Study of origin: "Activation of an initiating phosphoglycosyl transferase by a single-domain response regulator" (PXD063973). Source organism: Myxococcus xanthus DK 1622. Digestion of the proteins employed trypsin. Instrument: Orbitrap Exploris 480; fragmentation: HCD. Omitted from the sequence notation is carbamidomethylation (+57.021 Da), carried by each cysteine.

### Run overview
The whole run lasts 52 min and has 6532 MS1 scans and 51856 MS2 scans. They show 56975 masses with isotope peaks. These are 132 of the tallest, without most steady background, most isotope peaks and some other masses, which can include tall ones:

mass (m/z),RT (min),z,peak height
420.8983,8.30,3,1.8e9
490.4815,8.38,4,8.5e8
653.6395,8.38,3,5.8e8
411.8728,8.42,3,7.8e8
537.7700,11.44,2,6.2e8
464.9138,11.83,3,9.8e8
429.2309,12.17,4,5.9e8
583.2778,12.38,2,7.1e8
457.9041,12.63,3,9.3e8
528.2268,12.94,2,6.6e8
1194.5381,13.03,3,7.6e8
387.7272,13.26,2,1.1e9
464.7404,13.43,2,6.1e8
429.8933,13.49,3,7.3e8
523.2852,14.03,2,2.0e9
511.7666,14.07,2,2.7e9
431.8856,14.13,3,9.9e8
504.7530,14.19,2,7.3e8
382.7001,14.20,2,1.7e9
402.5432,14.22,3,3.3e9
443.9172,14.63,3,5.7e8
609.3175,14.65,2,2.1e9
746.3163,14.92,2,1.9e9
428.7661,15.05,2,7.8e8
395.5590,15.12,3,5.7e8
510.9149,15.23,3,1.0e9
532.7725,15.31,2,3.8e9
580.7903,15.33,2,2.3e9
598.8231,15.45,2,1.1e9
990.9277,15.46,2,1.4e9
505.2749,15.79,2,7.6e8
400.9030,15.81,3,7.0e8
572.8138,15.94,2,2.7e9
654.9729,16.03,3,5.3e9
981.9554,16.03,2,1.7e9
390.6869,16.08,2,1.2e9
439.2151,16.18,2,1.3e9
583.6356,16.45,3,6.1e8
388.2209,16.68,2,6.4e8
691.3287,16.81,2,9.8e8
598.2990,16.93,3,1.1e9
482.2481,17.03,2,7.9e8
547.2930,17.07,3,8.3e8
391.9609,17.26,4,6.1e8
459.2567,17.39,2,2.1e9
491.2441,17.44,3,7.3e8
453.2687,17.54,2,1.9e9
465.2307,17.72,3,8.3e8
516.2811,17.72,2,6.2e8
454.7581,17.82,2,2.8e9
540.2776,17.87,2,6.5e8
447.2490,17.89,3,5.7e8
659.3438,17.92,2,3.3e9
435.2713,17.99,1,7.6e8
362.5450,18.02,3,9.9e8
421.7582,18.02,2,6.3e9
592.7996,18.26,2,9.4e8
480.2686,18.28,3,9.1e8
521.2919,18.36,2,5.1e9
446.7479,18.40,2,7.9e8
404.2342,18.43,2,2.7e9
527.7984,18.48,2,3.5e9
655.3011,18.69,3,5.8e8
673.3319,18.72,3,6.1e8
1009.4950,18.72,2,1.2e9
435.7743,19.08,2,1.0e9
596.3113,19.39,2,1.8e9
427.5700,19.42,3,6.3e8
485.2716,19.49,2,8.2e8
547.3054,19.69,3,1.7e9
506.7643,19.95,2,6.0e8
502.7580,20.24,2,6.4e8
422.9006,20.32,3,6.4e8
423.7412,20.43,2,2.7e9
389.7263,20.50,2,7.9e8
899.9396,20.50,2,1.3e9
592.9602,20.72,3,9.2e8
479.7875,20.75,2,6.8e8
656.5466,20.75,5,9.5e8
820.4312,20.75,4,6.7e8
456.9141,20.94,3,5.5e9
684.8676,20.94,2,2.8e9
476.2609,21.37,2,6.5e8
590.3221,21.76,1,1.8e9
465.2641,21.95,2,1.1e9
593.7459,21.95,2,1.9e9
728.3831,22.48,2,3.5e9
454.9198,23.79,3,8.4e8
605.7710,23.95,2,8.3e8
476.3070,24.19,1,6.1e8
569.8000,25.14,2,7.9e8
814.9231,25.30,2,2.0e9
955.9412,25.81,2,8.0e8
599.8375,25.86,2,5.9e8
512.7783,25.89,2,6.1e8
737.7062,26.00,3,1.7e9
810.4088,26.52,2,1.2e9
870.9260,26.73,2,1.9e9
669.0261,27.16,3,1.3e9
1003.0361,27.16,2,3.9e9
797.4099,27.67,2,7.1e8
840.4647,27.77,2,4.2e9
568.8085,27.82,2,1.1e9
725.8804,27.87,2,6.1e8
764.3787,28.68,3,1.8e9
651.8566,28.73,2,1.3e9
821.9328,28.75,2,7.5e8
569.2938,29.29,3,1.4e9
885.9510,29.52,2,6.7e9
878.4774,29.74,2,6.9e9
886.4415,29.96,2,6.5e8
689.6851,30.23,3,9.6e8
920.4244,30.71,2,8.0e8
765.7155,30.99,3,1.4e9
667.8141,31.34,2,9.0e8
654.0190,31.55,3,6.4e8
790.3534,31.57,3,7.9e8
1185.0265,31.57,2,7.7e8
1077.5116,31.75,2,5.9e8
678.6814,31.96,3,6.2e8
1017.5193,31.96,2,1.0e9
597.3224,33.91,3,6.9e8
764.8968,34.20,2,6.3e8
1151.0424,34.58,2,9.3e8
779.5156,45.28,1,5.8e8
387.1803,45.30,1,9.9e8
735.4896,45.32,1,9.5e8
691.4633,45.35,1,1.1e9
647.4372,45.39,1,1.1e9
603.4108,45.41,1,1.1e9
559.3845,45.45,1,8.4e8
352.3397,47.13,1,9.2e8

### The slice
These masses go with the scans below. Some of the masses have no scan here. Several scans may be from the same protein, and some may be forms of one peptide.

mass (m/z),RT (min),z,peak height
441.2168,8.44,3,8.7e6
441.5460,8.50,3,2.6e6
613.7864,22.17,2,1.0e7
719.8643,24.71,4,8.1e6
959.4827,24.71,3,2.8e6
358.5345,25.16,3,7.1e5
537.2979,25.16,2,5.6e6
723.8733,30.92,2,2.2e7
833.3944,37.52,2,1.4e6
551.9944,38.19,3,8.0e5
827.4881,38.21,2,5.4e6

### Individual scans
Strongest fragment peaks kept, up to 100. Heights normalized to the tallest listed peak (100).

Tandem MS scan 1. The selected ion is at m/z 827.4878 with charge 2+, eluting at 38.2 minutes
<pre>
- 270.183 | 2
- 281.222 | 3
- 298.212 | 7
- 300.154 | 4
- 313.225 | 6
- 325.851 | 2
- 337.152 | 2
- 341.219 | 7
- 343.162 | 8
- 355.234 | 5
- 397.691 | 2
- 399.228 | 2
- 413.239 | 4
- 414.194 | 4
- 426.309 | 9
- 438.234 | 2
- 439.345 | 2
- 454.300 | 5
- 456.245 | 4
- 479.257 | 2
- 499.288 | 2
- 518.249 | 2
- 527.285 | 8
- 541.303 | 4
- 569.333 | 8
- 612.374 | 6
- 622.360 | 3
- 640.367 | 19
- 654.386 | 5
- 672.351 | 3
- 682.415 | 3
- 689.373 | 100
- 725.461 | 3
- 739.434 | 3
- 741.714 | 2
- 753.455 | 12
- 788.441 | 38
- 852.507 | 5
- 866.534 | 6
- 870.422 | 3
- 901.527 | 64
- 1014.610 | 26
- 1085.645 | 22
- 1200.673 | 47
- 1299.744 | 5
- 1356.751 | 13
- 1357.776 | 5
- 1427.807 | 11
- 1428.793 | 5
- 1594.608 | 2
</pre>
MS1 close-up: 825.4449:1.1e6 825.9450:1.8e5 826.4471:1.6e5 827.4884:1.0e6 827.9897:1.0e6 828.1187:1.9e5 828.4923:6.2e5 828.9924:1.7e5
Peptide matches:
1. LLAGVDAILVPGGFGVR: confident, 99%
Labelled peaks:
y7+ 689.373
y8+ 788.441
y9+ 901.527
y10+ 1014.610
y11+ 1085.645
y12+ 1200.673
y13+ 1299.744
y14+ 1356.751
y15+ 1427.807
b3+ 298.212
b4+ 355.234
b5+ 454.300
b6+ 569.333
b7+ 640.367
b8+ 753.455
b9+ 866.534
y7-NH3+ 672.351
b7-H2O+ 622.360
a5+ 426.309
a7+ 612.374
internal DAI 300.154
internal LAGV 341.219
internal AGVD 343.162
internal DAIL 413.239

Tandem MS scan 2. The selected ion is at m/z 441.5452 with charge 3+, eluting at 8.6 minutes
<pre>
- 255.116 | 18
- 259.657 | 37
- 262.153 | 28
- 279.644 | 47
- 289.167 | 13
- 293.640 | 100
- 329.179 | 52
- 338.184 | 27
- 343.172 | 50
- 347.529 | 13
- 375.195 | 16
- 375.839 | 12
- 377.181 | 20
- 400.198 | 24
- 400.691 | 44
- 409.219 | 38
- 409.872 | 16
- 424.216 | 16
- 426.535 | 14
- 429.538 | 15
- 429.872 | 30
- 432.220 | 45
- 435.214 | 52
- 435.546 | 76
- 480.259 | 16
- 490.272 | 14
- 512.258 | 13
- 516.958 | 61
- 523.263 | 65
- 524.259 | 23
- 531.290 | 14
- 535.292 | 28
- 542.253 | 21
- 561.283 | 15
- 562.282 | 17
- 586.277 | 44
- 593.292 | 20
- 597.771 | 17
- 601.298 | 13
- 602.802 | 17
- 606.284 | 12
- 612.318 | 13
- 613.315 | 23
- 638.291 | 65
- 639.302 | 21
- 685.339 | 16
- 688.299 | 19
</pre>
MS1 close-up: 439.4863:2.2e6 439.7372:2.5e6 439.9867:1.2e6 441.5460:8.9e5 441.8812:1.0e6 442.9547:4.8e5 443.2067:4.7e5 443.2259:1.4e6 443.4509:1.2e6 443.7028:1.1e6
Peptide matches:
1. HRYEVN[Deamidated]NAYR: fairly confident, 95%
Labelled peaks:
y2+ 338.184
y3+ 409.219
y4+ 523.263
y5+ 638.291
y9++ 593.292
b4+ 586.277
b4++ 293.640
b5+ 685.339
b5++ 343.172
b6++ 400.691
precursor-H2O+++ 435.546

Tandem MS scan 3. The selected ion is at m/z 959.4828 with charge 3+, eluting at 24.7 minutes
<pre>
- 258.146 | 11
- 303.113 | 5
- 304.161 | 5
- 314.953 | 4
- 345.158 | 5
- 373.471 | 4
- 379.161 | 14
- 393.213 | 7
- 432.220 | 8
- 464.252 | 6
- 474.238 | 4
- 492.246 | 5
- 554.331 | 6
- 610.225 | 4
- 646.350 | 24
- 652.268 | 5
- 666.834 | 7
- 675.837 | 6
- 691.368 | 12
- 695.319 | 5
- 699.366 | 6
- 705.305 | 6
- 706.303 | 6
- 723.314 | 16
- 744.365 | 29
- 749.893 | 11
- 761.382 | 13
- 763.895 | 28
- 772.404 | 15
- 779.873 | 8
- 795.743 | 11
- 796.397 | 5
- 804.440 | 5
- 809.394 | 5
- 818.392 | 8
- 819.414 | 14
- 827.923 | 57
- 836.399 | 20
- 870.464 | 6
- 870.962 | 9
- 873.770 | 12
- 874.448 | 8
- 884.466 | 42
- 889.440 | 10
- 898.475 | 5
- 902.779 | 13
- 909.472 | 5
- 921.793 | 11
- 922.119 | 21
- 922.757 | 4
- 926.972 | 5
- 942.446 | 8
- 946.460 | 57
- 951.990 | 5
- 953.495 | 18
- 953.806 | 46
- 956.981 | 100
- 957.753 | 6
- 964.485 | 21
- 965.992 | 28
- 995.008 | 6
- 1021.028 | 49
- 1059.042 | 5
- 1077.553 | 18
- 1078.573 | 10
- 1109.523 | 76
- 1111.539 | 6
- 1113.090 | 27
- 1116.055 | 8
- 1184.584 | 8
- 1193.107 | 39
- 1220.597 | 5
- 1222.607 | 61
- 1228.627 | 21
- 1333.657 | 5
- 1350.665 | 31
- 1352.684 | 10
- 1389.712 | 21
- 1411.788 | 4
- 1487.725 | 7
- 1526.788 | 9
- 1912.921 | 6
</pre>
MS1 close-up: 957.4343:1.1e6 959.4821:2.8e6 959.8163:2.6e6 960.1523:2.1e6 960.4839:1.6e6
Peptide matches:
1. LGSYACALKPGSLAHQLYGQDTIQER: confident, 99%
Labelled peaks:
y2+ 304.161
y3+ 432.220
y5+ 646.350
y6+ 761.382
y7+ 889.440
y8+ 946.460
y9+ 1109.523
y10+ 1222.607
y11+ 1350.665
y11++ 675.837
y12+ 1487.725
y12++ 744.365
y17++ 956.981
y18++ 1021.028
y20++ 1113.090
y21++ 1193.107
y22++ 1228.627
y23+++ 873.770
y24+++ 902.779
y25+++ 921.793
b3+ 258.146
b5+ 492.246
b7+ 723.314
b8+ 836.399
b9+ 964.485
b14+ 1389.712
b15+ 1526.788
b15++ 763.895
b16++ 827.923
b17++ 884.466
b18++ 965.992
b21++ 1116.055
y11-H2O++ 666.834
y21-NH3++ 1184.584
b5-H2O+ 474.238
b7-H2O+ 705.305
b8-H2O+ 818.392
b16-NH3++ 819.414
a5+ 464.252
a7+ 695.319
precursor-NH3+++ 953.806
internal ACA 303.113
internal CAL 345.158
internal GSYA 379.161
y25+++ iso1 922.119

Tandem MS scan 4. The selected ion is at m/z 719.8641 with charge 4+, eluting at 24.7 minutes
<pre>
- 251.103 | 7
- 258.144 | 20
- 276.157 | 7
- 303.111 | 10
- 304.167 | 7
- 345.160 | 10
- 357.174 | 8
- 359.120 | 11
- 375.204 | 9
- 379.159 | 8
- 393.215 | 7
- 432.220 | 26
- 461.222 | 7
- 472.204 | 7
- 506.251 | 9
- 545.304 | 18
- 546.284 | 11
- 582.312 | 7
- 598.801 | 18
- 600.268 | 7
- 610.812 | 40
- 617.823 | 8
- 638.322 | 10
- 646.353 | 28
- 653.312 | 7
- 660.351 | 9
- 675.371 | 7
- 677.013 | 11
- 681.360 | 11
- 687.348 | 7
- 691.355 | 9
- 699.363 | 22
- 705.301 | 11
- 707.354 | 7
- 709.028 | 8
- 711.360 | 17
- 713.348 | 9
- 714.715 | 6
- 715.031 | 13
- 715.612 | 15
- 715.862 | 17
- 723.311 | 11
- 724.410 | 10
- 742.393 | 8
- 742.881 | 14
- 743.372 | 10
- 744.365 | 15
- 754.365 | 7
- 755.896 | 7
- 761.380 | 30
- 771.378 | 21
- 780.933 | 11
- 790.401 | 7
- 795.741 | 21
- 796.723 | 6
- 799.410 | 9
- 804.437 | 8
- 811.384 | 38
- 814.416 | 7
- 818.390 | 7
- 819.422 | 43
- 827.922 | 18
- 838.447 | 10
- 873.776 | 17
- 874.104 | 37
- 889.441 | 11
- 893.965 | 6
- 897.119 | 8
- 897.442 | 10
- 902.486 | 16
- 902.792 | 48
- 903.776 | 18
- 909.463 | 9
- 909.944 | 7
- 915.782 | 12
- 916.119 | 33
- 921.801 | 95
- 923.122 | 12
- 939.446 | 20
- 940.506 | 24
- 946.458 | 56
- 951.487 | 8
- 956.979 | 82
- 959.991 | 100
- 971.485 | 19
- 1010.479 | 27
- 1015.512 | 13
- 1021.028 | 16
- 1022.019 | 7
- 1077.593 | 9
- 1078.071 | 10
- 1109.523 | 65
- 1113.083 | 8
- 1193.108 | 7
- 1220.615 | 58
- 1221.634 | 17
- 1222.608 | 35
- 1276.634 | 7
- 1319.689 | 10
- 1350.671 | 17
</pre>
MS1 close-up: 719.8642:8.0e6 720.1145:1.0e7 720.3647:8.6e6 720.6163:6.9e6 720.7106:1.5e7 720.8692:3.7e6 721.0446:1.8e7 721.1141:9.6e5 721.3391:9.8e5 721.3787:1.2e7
The same neutral mass as scan 3, in a different charge state and at about the same time. Recurring here: that scan's y12++, y17++, y18++, y20++, y21++, y23+++, y24+++ and y25+++.
Peptide matches:
1. LGSYACALKPGSLAHQLYGQDTIQER: confident, 99%
Labelled peaks:
y3+ 432.220
y4+ 545.304
y5+ 646.353
y6+ 761.380
y7+ 889.441
y8+ 946.458
y9+ 1109.523
y10+ 1222.608
y11+ 1350.671
y12++ 744.365
y17++ 956.979
y17+++ 638.322
y18++ 1021.028
y20++ 1113.083
y20+++ 742.393
y21++ 1193.108
y21+++ 795.741
y22+++ 819.422
y23+++ 873.776
y24+++ 902.792
y25+++ 921.801
b3+ 258.144
b7+ 723.311
b16++ 827.922
y6-H2O+ 743.372
y13-NH3++ 771.378
b7-H2O+ 705.301
b8-H2O+ 818.390
precursor-NH3++++ 715.612
internal SY 251.103
internal ACA 303.111
internal CAL 345.160
internal GSYA 379.159
precursor-NH3++++ iso1 715.862
y23+++ iso1 874.104
Looks chimeric with: LQDQDIKVPLAQGTFTEEK/3 at m/z 720.71, with y2+ 276.157, b3+ 357.174, y5+ 653.312, b6+ 713.348, y6+ 754.365, y7+ 811.384, y8+ 939.446, b8+ 940.506, y9+ 1010.479, y11+ 1220.615, y12+ 1319.689

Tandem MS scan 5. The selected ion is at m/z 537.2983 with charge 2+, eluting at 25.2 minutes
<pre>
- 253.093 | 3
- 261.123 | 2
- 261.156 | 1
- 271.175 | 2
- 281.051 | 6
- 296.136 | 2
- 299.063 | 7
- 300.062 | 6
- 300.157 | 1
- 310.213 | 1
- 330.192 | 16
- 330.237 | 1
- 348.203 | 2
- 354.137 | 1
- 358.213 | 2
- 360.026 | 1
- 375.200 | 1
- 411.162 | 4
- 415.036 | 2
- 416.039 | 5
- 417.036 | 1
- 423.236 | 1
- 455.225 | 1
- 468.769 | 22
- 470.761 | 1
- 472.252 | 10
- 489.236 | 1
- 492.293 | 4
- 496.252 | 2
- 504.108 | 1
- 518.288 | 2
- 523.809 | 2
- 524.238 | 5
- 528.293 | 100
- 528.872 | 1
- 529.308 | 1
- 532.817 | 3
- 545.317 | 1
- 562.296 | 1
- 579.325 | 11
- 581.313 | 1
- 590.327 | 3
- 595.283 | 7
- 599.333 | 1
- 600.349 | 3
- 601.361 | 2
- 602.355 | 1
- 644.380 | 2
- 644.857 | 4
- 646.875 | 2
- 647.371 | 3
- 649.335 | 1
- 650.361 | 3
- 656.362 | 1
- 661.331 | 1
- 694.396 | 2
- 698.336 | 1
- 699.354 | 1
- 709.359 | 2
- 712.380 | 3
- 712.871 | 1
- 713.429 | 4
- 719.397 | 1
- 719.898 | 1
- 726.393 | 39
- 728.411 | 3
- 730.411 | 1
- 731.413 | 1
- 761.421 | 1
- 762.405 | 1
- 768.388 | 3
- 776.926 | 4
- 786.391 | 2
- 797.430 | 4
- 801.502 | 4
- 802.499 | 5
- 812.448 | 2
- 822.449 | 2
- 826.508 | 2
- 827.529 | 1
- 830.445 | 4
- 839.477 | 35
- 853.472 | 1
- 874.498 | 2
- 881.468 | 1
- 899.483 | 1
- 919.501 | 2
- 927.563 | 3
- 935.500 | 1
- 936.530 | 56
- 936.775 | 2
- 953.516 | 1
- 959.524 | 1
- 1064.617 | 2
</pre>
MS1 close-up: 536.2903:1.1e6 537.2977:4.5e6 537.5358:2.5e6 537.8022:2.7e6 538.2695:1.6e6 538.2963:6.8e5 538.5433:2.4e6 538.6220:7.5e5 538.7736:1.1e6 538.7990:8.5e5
Peptide matches:
1. HPLFSGFIR: confident, 99%
Labelled peaks:
y4+ 492.293
y5+ 579.325
y6+ 726.393
y7+ 839.477
y8+ 936.530
y8++ 468.769
b3+ 348.203
b7+ 786.391
b8+ 899.483
y2-NH3+ 271.175
y5-NH3+ 562.296
y7-NH3+ 822.449
y8-NH3+ 919.501
b3-H2O+ 330.192
b7-H2O+ 768.388
b8-H2O+ 881.468
precursor-H2O++ 528.293
internal PLF 358.213
internal PLFSGF 649.335

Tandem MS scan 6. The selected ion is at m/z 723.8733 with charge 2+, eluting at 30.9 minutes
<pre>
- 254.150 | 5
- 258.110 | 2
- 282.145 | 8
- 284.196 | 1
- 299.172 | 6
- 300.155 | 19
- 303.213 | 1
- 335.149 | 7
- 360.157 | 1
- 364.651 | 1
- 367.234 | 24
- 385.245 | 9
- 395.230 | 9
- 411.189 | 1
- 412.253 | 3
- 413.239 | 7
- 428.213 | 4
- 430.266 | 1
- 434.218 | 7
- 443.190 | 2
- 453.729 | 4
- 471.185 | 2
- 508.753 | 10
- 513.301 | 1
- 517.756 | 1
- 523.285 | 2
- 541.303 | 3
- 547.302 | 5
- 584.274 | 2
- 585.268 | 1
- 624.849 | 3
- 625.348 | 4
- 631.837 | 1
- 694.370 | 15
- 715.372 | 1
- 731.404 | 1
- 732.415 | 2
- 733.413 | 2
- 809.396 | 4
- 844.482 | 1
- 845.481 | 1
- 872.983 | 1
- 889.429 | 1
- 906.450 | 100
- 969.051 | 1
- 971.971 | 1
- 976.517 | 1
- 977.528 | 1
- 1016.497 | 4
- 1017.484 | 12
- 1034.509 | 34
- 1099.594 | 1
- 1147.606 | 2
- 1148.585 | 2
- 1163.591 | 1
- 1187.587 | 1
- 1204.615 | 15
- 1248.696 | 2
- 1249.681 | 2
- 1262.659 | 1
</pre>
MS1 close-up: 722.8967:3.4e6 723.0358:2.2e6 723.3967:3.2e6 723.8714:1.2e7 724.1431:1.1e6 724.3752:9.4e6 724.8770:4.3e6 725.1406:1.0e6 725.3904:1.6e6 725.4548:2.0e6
Peptide matches:
1. EIGIQPDFLVCR: confident, 99%
Labelled peaks:
y2+ 335.149
y3+ 434.218
y4+ 547.302
y5+ 694.370
y6+ 809.396
y7+ 906.450
y7++ 453.729
y8+ 1034.509
y8++ 517.756
y10+ 1204.615
b3+ 300.155
b4+ 413.239
b5+ 541.303
y7-NH3+ 889.429
y8-H2O+ 1016.497
y8-NH3+ 1017.484
y8-H2O++ 508.753
y10-NH3+ 1187.587
b3-H2O+ 282.145
b4-H2O+ 395.230
b5-H2O+ 523.285
a4+ 385.245
a5+ 513.301
internal IGI 284.196
internal GIQ 299.172
internal PDF 360.157
internal IGIQ 412.253

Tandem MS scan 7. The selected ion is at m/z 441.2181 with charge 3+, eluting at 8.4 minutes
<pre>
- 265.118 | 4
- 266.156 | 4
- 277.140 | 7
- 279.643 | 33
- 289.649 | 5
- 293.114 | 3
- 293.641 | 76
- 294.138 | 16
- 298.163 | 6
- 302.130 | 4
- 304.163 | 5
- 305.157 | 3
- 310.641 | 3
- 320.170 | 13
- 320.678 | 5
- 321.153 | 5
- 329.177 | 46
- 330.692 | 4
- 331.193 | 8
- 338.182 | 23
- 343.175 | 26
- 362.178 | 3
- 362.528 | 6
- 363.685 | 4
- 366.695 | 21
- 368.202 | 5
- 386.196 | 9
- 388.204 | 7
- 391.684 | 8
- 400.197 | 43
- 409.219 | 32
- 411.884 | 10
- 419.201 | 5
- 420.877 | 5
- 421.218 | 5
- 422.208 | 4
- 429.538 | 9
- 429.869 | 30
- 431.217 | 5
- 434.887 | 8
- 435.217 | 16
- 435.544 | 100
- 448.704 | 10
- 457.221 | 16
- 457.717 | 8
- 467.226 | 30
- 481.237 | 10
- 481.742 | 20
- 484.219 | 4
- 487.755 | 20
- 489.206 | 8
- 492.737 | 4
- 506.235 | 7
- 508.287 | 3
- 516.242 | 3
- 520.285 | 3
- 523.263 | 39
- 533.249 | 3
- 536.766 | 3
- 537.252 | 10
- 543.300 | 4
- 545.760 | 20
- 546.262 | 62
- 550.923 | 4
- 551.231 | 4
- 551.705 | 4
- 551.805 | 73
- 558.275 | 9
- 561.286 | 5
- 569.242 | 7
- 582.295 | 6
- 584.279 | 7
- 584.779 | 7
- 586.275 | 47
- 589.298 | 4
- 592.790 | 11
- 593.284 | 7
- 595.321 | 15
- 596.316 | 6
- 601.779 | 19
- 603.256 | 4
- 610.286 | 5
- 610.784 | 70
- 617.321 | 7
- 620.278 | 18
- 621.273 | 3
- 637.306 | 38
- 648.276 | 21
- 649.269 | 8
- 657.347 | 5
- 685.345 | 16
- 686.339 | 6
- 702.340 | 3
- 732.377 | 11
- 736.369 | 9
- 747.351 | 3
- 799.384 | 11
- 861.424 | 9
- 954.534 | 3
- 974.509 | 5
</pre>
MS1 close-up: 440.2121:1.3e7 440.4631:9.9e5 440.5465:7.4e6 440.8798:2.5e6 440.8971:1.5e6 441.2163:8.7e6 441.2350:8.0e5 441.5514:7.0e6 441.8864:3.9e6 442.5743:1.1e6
Compared with scan 2, the neutral mass is about 0.98 Da lighter. Shared peaks include scan 2's b4+, b4++, b5+, b5++, y2+, y3+ and y4+. Shifted by that mass, divided by the ion's charge: scan 2's b6++ to 400.197, y5+ to 637.306, y9++ to 592.790.
Peptide matches:
1. HRYEVNNAYR: confident, 99%
Labelled peaks:
y2+ 338.182
y3+ 409.219
y4+ 523.263
y5+ 637.306
y6+ 736.369
y9++ 592.790
b4+ 586.275
b4++ 293.641
b5+ 685.345
b5++ 343.175
b6+ 799.384
b6++ 400.197
b7++ 457.221
b8++ 492.737
y2-H2O+ 320.170
y2-NH3+ 321.153
y4-NH3+ 506.235
y5-NH3+ 620.278
y5-NH3++ 310.641
y9-NH3++ 584.279
b2-NH3+ 277.140
b4-NH3+ 569.242
b6-NH3++ 391.684
b7-NH3++ 448.704
b8-NH3++ 484.219
a4+ 558.275
a5+ 657.347
precursor-H2O+++ 435.217
precursor-NH3+++ 435.544
internal YE-CO 265.118
internal YE 293.114
y9-NH3++ iso1 584.779

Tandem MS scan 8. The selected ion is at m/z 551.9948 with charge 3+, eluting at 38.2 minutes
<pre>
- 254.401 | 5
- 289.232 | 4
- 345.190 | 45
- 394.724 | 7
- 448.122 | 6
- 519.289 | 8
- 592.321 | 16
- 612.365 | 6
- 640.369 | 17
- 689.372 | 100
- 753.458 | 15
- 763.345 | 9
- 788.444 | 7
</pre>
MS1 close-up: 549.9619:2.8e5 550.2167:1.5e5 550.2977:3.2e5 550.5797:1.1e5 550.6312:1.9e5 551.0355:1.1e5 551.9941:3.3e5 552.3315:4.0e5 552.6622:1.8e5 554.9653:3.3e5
The same neutral mass as scan 1, in a different charge state and at about the same time. The peaks in common include that scan's b7+, b8+, y7+ and y8+.
Peptide matches:
1. LLAGVDAILVPGGFGVR: fairly confident, 90%
Labelled peaks:
y6+ 592.321
y7+ 689.372
y7++ 345.190
y8+ 788.444
y8++ 394.724
b7+ 640.369
b8+ 753.458

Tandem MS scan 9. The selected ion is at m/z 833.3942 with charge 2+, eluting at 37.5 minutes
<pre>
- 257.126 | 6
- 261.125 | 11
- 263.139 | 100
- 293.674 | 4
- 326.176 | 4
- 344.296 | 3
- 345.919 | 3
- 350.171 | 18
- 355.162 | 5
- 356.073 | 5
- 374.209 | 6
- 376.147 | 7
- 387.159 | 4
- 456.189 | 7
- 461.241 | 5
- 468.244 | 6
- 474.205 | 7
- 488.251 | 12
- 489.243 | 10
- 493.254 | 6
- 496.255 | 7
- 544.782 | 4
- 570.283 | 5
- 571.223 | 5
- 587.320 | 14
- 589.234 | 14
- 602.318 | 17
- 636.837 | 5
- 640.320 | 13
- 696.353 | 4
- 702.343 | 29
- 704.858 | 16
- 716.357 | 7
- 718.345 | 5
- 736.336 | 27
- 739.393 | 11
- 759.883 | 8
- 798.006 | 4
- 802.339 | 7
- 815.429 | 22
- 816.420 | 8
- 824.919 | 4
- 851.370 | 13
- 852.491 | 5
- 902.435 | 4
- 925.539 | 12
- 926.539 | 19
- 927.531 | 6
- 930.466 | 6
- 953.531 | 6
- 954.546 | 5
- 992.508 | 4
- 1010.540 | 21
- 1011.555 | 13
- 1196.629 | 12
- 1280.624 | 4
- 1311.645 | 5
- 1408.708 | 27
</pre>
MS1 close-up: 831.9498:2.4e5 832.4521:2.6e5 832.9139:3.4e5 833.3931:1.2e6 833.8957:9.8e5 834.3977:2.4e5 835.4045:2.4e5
Peptide matches:
1. LDPYINVDPGTMSPF: confident, 99%
Labelled peaks:
y2+ 263.139
y3+ 350.171
y7+ 736.336
y8+ 851.370
b3+ 326.176
b4+ 489.243
b5+ 602.318
b6+ 716.357
b7+ 815.429
b8+ 930.466
a4+ 461.241
internal PYI 374.209
internal PGTMS 474.205
internal PYIN 488.251
internal PYINV 587.320
internal PYINVD 702.343

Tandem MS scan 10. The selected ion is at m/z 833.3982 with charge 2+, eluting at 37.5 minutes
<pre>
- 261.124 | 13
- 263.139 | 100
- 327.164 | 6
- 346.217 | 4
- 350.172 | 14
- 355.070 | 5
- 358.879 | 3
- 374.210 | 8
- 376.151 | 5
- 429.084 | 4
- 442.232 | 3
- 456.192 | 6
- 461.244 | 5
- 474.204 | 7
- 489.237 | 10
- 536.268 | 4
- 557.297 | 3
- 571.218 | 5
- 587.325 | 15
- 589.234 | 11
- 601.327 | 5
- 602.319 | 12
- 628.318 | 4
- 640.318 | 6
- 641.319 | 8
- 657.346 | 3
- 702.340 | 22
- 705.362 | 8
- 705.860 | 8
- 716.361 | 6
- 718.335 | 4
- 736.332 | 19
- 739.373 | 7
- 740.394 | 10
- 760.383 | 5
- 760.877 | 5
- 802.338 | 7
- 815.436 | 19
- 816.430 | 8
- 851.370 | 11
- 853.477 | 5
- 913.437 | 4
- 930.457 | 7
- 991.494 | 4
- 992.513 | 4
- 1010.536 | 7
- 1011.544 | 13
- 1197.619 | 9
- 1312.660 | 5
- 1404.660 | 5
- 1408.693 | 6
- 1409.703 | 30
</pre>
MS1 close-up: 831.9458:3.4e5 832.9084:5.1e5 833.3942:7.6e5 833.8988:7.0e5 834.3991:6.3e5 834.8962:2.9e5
The same precursor as scan 9 and at about the same time. The peaks in common include scan 9's b5+, b6+, b7+, b8+, y2+, y3+, y7+ and y8+.
Peptide matches:
1. LDPYINVDPGTMSPF: confident, 99%
Labelled peaks:
y2+ 263.139
y3+ 350.172
y7+ 736.332
y8+ 851.370
b4+ 489.237
b5+ 602.319
b6+ 716.361
b7+ 815.436
b8+ 930.457
y7-H2O+ 718.335
b8-NH3+ 913.437
internal PY 261.124
internal PYI 374.210
internal DPY 376.151
internal INVD 442.232
internal PGTMS 474.204

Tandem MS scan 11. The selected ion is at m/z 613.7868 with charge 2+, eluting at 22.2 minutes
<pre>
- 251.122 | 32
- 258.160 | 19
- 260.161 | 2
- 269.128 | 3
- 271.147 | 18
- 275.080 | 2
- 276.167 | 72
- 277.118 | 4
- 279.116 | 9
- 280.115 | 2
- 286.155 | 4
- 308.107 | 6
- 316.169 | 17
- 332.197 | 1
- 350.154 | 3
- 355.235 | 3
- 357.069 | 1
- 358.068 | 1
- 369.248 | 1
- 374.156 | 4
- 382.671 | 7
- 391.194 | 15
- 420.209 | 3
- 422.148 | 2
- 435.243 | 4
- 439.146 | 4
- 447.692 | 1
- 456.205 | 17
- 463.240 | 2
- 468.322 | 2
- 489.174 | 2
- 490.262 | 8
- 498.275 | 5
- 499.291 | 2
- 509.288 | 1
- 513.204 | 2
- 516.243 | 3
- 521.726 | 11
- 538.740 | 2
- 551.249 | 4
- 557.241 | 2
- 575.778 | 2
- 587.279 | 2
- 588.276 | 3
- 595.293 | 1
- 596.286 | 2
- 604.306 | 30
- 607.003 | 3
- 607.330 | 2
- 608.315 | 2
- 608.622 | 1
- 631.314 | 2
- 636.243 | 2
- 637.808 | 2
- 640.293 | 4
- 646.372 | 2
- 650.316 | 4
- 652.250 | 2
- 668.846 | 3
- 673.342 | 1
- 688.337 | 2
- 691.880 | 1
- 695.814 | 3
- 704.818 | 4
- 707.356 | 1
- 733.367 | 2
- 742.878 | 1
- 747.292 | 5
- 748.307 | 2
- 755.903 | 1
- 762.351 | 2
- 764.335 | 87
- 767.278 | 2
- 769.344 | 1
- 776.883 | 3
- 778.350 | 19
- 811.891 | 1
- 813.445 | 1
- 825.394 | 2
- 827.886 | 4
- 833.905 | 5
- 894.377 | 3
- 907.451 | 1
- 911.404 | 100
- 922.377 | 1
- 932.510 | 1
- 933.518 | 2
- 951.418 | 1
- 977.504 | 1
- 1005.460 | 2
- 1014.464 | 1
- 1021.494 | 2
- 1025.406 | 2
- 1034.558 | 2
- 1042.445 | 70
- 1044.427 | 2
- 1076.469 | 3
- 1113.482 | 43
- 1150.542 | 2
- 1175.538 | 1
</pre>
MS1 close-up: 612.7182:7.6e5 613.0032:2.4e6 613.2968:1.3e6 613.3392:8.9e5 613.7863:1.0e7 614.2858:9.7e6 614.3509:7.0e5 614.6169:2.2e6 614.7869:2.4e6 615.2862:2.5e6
Peptide matches:
1. IAMFCNVDTR: confident, 99%
Labelled peaks:
y2+ 276.167
y3+ 391.194
y4+ 490.262
y5+ 604.306
y6+ 764.335
y6++ 382.671
y7+ 911.404
y7++ 456.205
y8+ 1042.445
y8++ 521.726
y9+ 1113.482
y9++ 557.241
b3+ 316.169
b4+ 463.240
y5-NH3+ 587.279
y6-NH3++ 374.156
y7-NH3+ 894.377
y7-NH3++ 447.692
a4+ 435.243
internal MF-CO 251.122
internal CN 275.080
internal MF 279.116
internal FC 308.107
internal AMF 350.154
internal FCN 422.148
internal MFC 439.146
internal CNVD 489.174
Looks chimeric with: WVFEEENEKVMSEGK/3 at m/z 614.29, with b2+ 286.155, y4+ 420.209, y5+ 551.249, y6+ 650.316, y8+ 907.451, y9+ 1021.494, y10+ 1150.542

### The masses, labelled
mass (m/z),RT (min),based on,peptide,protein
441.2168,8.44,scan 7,HRYEVNNAYR,pyrG
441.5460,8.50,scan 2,HRYEVN[Deamidated]NAYR,pyrG
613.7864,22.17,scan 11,IAMFCNVDTR,pyrG
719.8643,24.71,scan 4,LGSYACALKPGSLAHQLYGQDTIQER,pyrG
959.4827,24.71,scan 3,LGSYACALKPGSLAHQLYGQDTIQER,pyrG
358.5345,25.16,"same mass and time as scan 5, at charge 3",HPLFSGFIR,pyrG
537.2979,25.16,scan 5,HPLFSGFIR,pyrG
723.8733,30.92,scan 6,EIGIQPDFLVCR,pyrG
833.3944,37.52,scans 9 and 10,LDPYINVDPGTMSPF,pyrG
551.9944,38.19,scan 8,LLAGVDAILVPGGFGVR,pyrG
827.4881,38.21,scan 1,LLAGVDAILVPGGFGVR,pyrG

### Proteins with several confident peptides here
- Scans 1, 2, 3, 4, 5, 6, 7, 8, 9, 10 and 11: 7 peptides of CTP synthase (pyrG, Q1DDB7). These scans cover residues 44-58, 203-214, 227-236, 345-361, 436-461, 464-473 and 521-529 of its 546 residues.